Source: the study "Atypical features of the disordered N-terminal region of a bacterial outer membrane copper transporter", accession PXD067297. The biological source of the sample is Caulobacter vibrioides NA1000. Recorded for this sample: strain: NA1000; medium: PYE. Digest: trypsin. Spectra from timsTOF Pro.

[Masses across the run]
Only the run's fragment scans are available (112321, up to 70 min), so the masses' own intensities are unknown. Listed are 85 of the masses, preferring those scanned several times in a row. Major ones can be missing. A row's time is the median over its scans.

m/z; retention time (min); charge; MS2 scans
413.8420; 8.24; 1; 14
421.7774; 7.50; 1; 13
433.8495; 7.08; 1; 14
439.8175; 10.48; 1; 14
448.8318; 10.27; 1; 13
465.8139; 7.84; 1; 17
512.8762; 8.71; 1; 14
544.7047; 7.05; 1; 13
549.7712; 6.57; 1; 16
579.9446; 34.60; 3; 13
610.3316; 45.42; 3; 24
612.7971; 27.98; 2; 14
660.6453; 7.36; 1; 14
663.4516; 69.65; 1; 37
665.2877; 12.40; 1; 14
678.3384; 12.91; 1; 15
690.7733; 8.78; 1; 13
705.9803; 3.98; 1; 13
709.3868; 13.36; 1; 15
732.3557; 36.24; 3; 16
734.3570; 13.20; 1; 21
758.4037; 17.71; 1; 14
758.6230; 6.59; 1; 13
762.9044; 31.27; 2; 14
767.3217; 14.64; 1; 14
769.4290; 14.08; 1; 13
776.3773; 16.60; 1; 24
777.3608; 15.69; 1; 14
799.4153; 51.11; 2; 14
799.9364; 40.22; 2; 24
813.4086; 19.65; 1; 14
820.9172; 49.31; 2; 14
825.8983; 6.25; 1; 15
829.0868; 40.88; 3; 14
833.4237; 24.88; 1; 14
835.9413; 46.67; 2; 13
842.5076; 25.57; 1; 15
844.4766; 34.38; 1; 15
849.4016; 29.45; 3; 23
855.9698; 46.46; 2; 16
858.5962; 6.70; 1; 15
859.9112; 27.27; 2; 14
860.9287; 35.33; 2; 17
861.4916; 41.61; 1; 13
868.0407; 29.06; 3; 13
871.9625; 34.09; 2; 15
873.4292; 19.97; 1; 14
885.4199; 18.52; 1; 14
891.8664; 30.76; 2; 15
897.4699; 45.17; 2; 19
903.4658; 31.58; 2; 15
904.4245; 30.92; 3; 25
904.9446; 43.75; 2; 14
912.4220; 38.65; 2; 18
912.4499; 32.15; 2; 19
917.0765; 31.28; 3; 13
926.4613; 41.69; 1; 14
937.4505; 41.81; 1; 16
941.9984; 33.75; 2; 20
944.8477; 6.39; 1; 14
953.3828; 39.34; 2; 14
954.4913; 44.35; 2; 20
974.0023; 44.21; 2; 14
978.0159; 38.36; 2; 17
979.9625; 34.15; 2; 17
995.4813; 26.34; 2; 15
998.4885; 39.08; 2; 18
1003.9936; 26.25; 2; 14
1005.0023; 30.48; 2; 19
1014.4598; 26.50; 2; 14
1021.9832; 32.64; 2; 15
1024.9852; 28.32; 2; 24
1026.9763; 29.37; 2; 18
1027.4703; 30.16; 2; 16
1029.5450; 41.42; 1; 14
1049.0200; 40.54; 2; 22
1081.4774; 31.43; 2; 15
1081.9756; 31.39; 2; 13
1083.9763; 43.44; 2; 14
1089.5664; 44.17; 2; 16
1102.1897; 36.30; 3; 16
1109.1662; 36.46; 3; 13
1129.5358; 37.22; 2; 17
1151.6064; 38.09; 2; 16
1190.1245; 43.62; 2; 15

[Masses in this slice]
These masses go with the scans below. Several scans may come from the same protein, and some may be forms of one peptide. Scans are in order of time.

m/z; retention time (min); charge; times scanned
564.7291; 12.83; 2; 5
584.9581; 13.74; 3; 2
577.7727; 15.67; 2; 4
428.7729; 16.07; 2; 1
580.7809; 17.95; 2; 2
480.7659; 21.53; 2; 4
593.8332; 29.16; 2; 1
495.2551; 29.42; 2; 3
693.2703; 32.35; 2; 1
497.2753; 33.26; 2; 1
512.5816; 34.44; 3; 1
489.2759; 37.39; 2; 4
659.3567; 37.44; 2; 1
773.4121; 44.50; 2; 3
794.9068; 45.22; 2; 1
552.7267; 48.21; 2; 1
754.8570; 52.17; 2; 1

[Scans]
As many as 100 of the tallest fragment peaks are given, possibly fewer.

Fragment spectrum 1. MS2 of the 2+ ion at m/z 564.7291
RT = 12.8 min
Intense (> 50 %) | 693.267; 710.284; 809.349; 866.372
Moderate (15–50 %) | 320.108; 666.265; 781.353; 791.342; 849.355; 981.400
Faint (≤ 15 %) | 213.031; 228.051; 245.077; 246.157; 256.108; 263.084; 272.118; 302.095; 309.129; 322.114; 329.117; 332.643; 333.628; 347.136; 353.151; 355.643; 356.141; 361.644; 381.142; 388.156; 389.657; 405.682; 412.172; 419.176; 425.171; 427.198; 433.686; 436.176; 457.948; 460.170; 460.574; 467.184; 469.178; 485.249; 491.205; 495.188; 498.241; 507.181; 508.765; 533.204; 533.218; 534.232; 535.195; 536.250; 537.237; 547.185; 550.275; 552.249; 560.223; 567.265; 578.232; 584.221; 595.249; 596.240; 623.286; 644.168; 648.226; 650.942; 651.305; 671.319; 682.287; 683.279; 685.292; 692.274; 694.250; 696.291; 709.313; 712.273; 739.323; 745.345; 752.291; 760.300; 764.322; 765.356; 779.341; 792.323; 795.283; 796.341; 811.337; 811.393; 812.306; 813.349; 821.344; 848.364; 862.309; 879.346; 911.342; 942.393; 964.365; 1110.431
Peak annotations: y2 +DE = 263.08; y3 +G = 320.11; y4 +V = 419.18; y5 +N = 533.22; y9 = 942.39; b5 = 495.19; b6 +T = 596.24; b7 +N = 710.28; b7^2+ = 355.64; b8 +V = 809.35; b9 +G = 866.37; b9^2+ = 433.69; b10 +D = 981.40; b10^2+ = 491.21; y2-H2O = 245.08; y3-H2O = 302.10; b6-H2O = 578.23; b7-H2O = 692.27; b7-NH3^2+ = 347.14; b8-H2O = 791.34; b8-NH3 = 792.32; b9-H2O = 848.36; b9-NH3 = 849.36; b9-NH3^2+ = 425.17; b10-NH3 = 964.37; a7 = 682.29; a8 = 781.35; int. GHN = 309.13
Candidate peptides:
1. DAGHNTNVGDE (confident, 99%)

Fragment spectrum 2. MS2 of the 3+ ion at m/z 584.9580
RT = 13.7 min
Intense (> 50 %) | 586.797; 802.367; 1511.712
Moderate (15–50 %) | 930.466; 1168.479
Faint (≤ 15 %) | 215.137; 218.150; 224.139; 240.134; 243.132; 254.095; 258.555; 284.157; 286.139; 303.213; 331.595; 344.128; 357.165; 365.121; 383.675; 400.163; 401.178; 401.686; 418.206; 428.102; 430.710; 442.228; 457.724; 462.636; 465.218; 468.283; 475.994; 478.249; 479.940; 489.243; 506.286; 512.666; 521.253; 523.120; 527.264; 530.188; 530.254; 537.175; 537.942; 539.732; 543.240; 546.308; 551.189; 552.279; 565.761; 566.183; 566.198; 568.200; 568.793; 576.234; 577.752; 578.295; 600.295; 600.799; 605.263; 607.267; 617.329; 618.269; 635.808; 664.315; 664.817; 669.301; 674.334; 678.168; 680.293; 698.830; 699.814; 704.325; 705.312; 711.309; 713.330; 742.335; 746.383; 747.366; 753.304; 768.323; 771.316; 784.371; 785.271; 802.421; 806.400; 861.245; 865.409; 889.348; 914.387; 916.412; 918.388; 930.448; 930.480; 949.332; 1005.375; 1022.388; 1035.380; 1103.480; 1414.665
Peak annotations: y2 +KR = 303.21; y4 +NE = 546.31; y5 +A = 617.33; y6 +E = 746.38; y7^2+ +H = 442.23; y11^2+ = 600.30; y12^2+ +A = 635.81; y13^2+ +G = 664.32; y14 +S = 1414.67; y15 +P = 1511.71; y14-H2O^2+ = 698.83; y15-H2O^2+ = 747.37; b3-H2O = 224.14; int. VPS = 284.16; y13^2+ iso1 = 664.82
Candidate peptides:
1. AAVPSGASTGAHEANEKR (confident, 99%)

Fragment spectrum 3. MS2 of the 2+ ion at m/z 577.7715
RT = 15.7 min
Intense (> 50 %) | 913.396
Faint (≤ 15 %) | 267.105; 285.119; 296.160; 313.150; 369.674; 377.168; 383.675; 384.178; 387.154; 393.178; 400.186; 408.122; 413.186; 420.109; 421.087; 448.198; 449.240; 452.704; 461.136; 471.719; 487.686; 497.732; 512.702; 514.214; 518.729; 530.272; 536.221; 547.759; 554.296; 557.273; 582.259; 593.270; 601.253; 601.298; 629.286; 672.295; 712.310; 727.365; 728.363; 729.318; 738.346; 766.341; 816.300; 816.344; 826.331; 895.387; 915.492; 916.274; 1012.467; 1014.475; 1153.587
Peak annotations: y2 +HE = 285.12; y4 +GA = 413.19; y6 +ST = 601.25; y7 +A = 672.30; y8 +G = 729.32; y9 +S = 816.34; y10 +P = 913.40; y11 +V = 1012.47; b7 = 554.30; y2-H2O = 267.11; y10-H2O = 895.39; y10-H2O^2+ = 448.20; y11-H2O^2+ = 497.73; int. PSGA = 313.15
Candidate peptides:
1. AAVPSGASTGAHE (confident, 99%)

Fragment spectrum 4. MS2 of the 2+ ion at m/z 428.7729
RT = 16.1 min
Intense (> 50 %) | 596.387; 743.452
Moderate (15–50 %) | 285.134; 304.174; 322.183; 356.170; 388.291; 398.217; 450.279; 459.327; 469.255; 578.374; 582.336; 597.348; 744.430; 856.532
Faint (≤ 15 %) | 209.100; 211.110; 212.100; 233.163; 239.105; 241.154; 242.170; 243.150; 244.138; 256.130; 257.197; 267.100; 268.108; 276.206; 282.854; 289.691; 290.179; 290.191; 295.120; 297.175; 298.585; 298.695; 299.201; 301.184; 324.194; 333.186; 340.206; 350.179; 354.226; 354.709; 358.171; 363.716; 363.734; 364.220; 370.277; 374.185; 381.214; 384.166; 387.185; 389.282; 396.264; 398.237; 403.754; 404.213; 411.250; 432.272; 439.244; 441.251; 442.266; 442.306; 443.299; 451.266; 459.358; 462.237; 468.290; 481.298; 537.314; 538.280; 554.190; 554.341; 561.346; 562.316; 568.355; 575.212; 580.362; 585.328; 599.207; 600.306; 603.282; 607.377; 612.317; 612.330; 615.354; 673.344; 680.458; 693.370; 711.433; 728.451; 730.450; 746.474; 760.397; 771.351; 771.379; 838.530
Peak annotations: y3 +LKK = 388.29; y4 +A = 459.33; y5 +H = 596.39; y5^2+ = 298.70; y6 +F = 743.45; b3 +IFH = 398.22; b4 +A = 469.26; b5 +L = 582.34; y2-H2O = 257.20; y3-H2O = 370.28; y4-NH3 = 442.31; y5-NH3^2+ = 290.18; y6-NH3^2+ = 363.72; b2-H2O = 243.15; a2 = 233.16; a5 = 554.34; p = 856.53; int. HA = 209.10; int. FH = 285.13; int. HAL = 322.18; int. FHA = 356.17; int. HALK = 450.28
Candidate peptides:
1. IFHALKK (fairly confident, 95%)

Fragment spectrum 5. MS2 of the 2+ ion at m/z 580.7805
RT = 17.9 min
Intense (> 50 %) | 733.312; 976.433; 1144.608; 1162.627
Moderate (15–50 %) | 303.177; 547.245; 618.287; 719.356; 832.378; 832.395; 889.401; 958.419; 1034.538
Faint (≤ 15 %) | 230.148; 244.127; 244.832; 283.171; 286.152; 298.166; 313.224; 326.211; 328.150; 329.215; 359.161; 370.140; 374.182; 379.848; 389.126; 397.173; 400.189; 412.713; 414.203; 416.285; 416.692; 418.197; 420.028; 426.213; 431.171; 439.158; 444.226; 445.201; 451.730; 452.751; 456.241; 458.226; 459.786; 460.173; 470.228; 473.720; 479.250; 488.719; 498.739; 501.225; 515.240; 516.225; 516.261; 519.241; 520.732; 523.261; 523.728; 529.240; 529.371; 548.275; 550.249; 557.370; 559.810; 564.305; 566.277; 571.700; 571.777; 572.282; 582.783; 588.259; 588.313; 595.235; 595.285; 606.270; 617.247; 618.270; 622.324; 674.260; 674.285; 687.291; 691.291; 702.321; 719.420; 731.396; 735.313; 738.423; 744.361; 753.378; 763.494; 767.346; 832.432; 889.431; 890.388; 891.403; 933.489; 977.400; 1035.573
Peak annotations: y2 +QR = 303.18; y3 +D = 418.20; y4 +E = 547.25; y5 +A = 618.29; y6 +D = 733.31; y7 +V = 832.38; y7^2+ = 416.69; y8 +G = 889.40; y8^2+ = 445.20; y9 +S = 976.43; y9^2+ = 488.72; y2-NH3 = 286.15; y3-H2O = 400.19; y4-H2O = 529.24; y9-H2O = 958.42; p-H2O^2+ = 571.78; int. SGV = 244.13
Candidate peptides:
1. ALSGVDAEDQR (confident, 99%)

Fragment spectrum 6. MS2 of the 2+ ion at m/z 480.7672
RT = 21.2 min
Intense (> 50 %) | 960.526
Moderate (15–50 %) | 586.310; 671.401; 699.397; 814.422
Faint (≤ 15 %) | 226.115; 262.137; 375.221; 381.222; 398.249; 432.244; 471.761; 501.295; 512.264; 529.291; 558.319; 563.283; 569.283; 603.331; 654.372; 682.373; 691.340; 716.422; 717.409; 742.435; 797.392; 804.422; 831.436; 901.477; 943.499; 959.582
Peak annotations: y2 +DK = 262.14; y3 +L = 375.22; y4 +G = 432.24; y5 +M = 563.28; y6 +Q = 691.34; y7 +L = 804.42; b3 +RLQ = 398.25; b4 +M = 529.29; b5 +G = 586.31; b6 +L = 699.40; b7 +D = 814.42; b3-NH3 = 381.22; b4-NH3 = 512.26; b5-NH3 = 569.28; b6-NH3 = 682.37; b7-NH3 = 797.39; a4 = 501.30; a5 = 558.32; a6 = 671.40; p-H2O^2+ = 471.76; p = 960.53
Candidate peptides:
1. RLQMGLDK (confident, 99%)

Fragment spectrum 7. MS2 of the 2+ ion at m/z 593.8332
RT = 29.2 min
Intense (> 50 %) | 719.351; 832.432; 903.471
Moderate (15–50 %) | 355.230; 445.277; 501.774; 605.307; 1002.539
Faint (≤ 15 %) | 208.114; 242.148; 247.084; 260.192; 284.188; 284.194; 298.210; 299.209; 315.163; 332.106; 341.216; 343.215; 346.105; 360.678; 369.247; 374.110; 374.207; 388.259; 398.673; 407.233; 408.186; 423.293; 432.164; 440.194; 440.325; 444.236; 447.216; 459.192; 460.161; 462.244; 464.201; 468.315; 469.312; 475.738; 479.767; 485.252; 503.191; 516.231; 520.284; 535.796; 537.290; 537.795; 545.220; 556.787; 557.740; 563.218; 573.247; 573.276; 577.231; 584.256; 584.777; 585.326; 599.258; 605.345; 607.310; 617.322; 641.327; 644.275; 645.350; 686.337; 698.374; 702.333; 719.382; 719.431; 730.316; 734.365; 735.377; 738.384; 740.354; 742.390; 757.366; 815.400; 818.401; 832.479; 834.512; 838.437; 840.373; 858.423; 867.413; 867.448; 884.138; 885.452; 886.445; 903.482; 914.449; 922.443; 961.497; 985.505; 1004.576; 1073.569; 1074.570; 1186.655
Peak annotations: y2 +IK = 260.19; y3 +Q = 388.26; y4 +G = 445.28; y5 +C(+57.02) = 605.31; y6 +N = 719.35; y7 +L = 832.43; y8 +A = 903.47; y9 +V = 1002.54; y9^2+ = 501.77; y10 +A = 1073.57; y10^2+ = 537.29; b3 +LAV = 284.19; b4 +A = 355.23; b5 +L = 468.32; b7 +NC(+57.02) = 742.39; y6-NH3 = 702.33; y7-NH3 = 815.40; y8-NH3 = 886.45; y9-NH3 = 985.51; a5 = 440.33; p-NH3^2+ = 585.33; p = 1186.66; int. QI = 242.15; int. NC(+57.02)GQ = 460.16; y10^2+ iso1 = 537.80
Candidate peptides:
1. LAVALNC(+57.02)GQIK (confident, 99%)

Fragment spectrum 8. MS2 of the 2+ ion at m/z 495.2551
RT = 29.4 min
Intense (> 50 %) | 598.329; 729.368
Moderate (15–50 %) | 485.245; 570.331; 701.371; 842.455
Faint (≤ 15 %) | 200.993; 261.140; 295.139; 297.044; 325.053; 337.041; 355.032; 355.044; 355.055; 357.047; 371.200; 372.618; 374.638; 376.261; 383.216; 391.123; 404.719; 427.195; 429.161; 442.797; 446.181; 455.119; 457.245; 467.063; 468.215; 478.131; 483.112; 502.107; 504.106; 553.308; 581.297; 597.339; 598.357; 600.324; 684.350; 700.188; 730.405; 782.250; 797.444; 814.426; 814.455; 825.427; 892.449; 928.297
Peak annotations: y2 +IE = 261.14; b3 +RVD = 371.20; b4 +N = 485.25; b5 +L = 598.33; b6 +M = 729.37; b7 +I = 842.46; b4-NH3 = 468.22; b5-NH3 = 581.30; b7-NH3 = 825.43; a5 = 570.33; a6 = 701.37; a7 = 814.46
Candidate peptides:
1. RVDNLMIE (confident, 98%)

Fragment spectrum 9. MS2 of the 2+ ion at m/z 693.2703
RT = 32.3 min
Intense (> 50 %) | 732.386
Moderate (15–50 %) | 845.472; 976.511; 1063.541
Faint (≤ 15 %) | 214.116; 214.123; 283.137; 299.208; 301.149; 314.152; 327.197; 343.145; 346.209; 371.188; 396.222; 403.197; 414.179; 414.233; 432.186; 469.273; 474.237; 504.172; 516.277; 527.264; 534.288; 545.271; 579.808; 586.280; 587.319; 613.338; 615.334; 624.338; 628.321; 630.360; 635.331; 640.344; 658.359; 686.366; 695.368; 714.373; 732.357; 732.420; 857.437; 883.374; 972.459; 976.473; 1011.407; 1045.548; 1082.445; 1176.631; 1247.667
Peak annotations: y8 = 1011.41; y9 +A = 1082.45; b5 = 504.17
Candidate peptides:
1. DGMAEDDFDGWK (leaning, 65%)

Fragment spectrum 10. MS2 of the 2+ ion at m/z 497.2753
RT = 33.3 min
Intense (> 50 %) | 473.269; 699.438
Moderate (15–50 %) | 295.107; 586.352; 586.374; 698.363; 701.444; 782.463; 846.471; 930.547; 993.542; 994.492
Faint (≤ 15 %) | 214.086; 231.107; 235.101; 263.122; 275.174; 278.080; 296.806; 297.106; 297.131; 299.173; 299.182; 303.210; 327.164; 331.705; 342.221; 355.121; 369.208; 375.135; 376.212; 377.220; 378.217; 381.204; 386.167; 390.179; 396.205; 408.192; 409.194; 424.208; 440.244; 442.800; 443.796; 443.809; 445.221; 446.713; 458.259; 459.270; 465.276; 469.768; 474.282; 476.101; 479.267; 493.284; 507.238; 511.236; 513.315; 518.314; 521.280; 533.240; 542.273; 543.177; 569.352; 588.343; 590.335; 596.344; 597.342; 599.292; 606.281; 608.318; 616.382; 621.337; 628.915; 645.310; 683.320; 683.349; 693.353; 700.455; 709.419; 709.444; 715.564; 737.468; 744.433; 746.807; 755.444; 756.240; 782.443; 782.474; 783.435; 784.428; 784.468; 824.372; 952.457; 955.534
Peak annotations: y3 +GAK = 275.17; y4 +T = 376.21; y5 +P = 473.27; y6 +L = 586.35; y7 +I = 699.44; y8 +M(+15.99) = 846.47; b2 +FM(+15.99) = 295.11; b3 +I = 408.19; b4 +L = 521.28; y8-CH4SO = 782.47; b3-H2O = 390.18; b8-CH4SO = 783.44; a4 = 493.28; p-CH4SO^2+ = 465.28; p = 993.54; int. PTGA = 327.16; int. LPTG = 369.21
Candidate peptides:
1. FM(+15.99)ILPTGAK (confident, 99%)

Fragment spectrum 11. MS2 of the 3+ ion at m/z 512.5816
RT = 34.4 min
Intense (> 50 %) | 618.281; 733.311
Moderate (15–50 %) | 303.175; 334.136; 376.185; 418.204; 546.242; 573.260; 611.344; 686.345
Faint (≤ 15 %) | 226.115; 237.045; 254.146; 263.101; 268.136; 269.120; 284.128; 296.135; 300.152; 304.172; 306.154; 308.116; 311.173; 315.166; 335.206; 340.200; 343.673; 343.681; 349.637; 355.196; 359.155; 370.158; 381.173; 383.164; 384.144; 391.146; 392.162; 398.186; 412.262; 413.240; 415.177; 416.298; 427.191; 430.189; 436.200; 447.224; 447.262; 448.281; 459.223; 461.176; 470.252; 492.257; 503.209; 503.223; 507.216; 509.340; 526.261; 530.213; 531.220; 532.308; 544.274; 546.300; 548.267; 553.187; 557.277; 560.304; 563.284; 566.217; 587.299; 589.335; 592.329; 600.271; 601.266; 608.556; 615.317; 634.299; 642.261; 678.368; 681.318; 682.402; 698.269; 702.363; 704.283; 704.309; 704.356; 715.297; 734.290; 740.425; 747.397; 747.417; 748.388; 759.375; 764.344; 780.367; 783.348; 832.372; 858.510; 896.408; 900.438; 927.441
Against scan 5, the neutral mass is about 375.18 Da heavier. The peaks in common include that scan's y2, y3, y5, y6 and y7.
Peak annotations: y2 +QR = 303.18; y3 +D = 418.20; y5 +AE = 618.28; y6 +D = 733.31; y7 +V = 832.37; b3 +IFD = 376.19; b4 +A = 447.22; b5 +L = 560.30; b7 +SG = 704.36; y4-NH3 = 530.21; y5-H2O = 600.27; y6-H2O = 715.30; y8-H2O^2+ = 436.20; b7-H2O = 686.35; b9-H2O = 900.44; a5 = 532.31; int. DAL = 300.15; int. FDA = 334.14; int. SGVD = 359.16; int. VDAE = 415.18
Candidate peptides:
1. IFDALSGVDAEDQR (confident, 99%)

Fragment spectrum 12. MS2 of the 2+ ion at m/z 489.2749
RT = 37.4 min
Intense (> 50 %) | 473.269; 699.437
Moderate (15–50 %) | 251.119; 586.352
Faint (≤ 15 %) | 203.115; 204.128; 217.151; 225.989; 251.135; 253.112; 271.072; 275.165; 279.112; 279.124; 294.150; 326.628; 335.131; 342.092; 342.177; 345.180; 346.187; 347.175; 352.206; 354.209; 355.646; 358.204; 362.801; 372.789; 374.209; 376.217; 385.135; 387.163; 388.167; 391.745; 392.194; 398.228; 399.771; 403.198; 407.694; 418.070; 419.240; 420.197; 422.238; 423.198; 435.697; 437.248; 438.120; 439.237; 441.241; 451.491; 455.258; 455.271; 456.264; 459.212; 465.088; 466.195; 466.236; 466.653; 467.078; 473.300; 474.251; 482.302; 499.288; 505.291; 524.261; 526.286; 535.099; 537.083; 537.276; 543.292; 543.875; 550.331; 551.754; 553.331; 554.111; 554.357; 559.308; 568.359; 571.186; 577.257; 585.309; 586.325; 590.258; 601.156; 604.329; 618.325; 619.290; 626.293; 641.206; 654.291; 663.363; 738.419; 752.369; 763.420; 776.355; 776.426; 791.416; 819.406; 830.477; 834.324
Relative to scan 10, the neutral mass is about 16.00 Da lighter. Recurring here: that scan's y4, y5, y6 and y7. Shifted by that mass: scan 10's b2 to 279.11, b3 to 392.19, y8 to 830.48.
Peak annotations: y4 = 376.22; y5 +P = 473.27; y6 +L = 586.35; y7 +I = 699.44; y8 +M = 830.48; b2 +FM = 279.11; b3 +I = 392.19; y4-H2O = 358.20; y5-H2O = 455.26; a2 = 251.12
Candidate peptides:
1. FMILPTGAK (confident, 99%)

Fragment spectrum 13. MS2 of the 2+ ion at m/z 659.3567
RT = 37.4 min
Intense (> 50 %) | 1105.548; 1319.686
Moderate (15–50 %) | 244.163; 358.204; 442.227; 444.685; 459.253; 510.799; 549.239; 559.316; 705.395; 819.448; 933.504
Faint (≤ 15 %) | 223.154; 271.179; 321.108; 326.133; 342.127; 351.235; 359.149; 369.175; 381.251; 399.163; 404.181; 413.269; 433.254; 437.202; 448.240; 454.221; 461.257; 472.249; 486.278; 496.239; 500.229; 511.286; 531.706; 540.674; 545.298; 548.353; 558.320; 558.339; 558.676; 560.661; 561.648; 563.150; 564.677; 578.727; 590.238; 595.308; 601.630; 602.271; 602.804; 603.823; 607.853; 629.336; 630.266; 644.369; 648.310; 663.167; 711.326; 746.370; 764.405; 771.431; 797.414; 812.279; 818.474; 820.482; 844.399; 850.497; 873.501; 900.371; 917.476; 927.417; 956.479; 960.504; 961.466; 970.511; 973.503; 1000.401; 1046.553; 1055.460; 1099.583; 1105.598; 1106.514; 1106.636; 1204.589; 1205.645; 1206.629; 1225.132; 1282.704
Peak annotations: y2 +PK = 244.16; y3 +N = 358.20; y4 +T = 459.25; y5 +V = 558.32; y6 +F = 705.40; y7 +L = 818.47; y8 +D = 933.50; y10 +GD = 1105.55; y11^2+ +V = 602.80; b5 = 500.23; b9 = 960.50; y4-NH3 = 442.23; b6-H2O = 595.31
Candidate peptides:
1. LVGDDLFVTNPK (confident, 99%)

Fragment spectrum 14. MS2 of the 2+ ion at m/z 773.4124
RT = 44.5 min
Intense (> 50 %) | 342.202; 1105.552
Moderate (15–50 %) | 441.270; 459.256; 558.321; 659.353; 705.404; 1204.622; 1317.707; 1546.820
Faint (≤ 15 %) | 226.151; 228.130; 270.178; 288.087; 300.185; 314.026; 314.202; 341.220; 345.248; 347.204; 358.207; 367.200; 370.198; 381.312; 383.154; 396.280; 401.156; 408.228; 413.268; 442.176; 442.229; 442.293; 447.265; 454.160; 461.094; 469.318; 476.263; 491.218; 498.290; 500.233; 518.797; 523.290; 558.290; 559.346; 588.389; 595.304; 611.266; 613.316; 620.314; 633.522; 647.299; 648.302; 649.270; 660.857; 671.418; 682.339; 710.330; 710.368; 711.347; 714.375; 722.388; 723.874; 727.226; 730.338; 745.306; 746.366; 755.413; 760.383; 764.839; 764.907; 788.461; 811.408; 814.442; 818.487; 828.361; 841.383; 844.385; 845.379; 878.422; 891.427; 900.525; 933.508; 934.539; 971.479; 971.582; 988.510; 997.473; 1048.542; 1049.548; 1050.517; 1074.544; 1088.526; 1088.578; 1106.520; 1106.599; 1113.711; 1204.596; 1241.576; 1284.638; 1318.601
Compared with scan 13, this peptide measures about 228.11 Da heavier. Recurring here: that scan's y3, y4, y5, y6, y7, y8 and y10.
Peak annotations: y3 +NPK = 358.21; y4 +T = 459.26; y5 +V = 558.32; y6 +F = 705.40; y7 +L = 818.49; y8 +D = 933.51; y9 +D = 1048.54; y10 +G = 1105.55; y11 +V = 1204.62; y12 +L = 1317.71; y12^2+ = 659.35; y13^2+ +Q(+0.98) = 723.87; b3 +VQ(+0.98)L = 342.20; b4 +V = 441.27; b5 +G = 498.29; b6 +D = 613.32; b9 +DLF = 988.51; y4-NH3 = 442.23; y10-NH3 = 1088.53; b6-H2O = 595.30; b7-H2O = 710.33; b9-NH3 = 971.48; b12-H2O = 1284.64; a3 = 314.20; p-NH3^2+ = 764.91
Candidate peptides:
1. VQ(+0.98)LVGDDLFVTNPK (confident, 98%)

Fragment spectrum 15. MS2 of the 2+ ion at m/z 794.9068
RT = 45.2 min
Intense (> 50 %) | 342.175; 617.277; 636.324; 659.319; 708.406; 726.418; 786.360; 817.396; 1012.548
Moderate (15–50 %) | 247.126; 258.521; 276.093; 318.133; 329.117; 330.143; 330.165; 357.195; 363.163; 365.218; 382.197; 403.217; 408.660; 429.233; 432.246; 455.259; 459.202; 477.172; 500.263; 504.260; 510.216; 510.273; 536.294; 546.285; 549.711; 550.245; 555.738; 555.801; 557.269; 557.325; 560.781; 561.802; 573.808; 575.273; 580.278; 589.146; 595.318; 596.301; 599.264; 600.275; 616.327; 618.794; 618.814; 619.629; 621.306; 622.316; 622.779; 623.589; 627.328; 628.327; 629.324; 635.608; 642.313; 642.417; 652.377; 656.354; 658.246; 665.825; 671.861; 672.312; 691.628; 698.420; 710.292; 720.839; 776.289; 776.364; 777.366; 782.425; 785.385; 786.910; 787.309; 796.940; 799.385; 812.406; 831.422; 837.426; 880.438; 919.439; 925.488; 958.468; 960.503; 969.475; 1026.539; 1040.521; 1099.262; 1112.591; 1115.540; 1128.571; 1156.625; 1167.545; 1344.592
Peak annotations: y2 +VE = 247.13; y5 +IDA = 546.29; y7 +ET = 776.36; b3 +VNQ = 342.18; b4 +I = 455.26; b7 +GTL = 726.42; b11 = 1156.63; y6-H2O = 629.32; y9-H2O = 958.47; b6-H2O = 595.32; b6-NH3 = 596.30; b7-H2O = 708.41; a7 = 698.42
Candidate peptides:
1. VNQIGTLSETIDAVE (confident, 99%)

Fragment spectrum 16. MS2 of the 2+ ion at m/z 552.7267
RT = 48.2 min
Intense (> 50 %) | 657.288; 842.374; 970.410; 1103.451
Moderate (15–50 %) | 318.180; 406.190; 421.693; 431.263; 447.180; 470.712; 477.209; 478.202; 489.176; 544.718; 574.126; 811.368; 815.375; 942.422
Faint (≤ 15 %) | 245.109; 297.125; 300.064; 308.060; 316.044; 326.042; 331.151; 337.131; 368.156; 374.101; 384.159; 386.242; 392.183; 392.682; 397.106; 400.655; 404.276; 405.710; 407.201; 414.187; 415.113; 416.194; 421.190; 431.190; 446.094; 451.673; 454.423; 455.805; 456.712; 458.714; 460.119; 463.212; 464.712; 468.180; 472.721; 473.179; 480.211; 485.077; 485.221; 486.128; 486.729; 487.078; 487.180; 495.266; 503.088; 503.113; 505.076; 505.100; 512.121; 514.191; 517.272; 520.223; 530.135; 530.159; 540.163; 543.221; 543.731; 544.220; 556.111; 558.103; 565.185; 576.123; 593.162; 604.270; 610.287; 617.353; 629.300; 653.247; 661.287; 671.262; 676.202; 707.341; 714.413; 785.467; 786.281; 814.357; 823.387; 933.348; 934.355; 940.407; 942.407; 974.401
Peak annotations: nothing assigned
Candidate peptides: unknown

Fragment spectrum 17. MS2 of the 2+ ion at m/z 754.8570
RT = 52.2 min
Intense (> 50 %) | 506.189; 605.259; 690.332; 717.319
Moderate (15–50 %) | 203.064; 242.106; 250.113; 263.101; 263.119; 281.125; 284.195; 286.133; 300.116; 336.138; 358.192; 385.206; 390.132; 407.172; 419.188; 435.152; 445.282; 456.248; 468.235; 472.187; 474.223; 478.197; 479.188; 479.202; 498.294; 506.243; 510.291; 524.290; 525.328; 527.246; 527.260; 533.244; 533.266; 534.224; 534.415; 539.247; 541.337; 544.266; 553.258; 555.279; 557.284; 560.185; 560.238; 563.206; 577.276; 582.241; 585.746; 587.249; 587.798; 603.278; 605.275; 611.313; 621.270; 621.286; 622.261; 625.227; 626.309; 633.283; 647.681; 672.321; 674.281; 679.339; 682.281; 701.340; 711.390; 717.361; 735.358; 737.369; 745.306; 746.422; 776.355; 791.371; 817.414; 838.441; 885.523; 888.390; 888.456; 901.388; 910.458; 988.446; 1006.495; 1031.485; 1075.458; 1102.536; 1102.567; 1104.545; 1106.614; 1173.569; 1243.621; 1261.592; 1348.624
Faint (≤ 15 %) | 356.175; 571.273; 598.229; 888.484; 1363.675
Peak annotations: y3 +STE = 336.14; y4 +A = 407.17; y5 +V = 506.24; y6 +D = 621.27; y8 +GL = 791.37; b5 = 506.19; b6 +V = 605.26; b9 +LGL = 888.46; b11 +DV = 1102.54; b12 +A = 1173.57; b6-H2O = 587.25
Candidate peptides:
1. AGDDFVLGLDVASTE (leaning, 80%)

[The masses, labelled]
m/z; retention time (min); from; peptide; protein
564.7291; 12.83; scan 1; DAGHNTNVGDE; eno
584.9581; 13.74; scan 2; AAVPSGASTGAHEANEKR; eno
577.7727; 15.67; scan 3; AAVPSGASTGAHE; eno
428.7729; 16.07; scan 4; IFHALKK; eno
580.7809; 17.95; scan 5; ALSGVDAEDQR; eno
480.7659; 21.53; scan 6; RLQMGLDK; eno
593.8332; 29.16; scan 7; LAVALNC(+57.02)GQIK; eno
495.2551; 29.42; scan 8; RVDNLMIE; eno
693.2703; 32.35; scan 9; DGMAEDDFDGWK (uncertain); eno, if the peptide is right
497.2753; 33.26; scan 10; FM(+15.99)ILPTGAK; eno
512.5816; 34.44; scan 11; IFDALSGVDAEDQR; eno
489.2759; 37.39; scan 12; FMILPTGAK; eno
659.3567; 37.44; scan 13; LVGDDLFVTNPK; eno
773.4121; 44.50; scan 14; VQ(+0.98)LVGDDLFVTNPK; eno
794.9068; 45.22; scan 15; VNQIGTLSETIDAVE; eno
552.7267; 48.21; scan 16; unassigned; -
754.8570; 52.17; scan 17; AGDDFVLGLDVASTE (uncertain); eno, if the peptide is right

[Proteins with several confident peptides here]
- Scans 1, 2, 3, 4, 5, 6, 7, 8, 10, 11, 12, 13, 14 and 15: 13 peptides of Enolase (eno, B8GW68). These scans cover residues 35-52, 75-96, 165-173, 185-191, 195-205, 307-328, 338-352 and 378-388 of its 426 residues. Scans 9 and 17 may belong here too.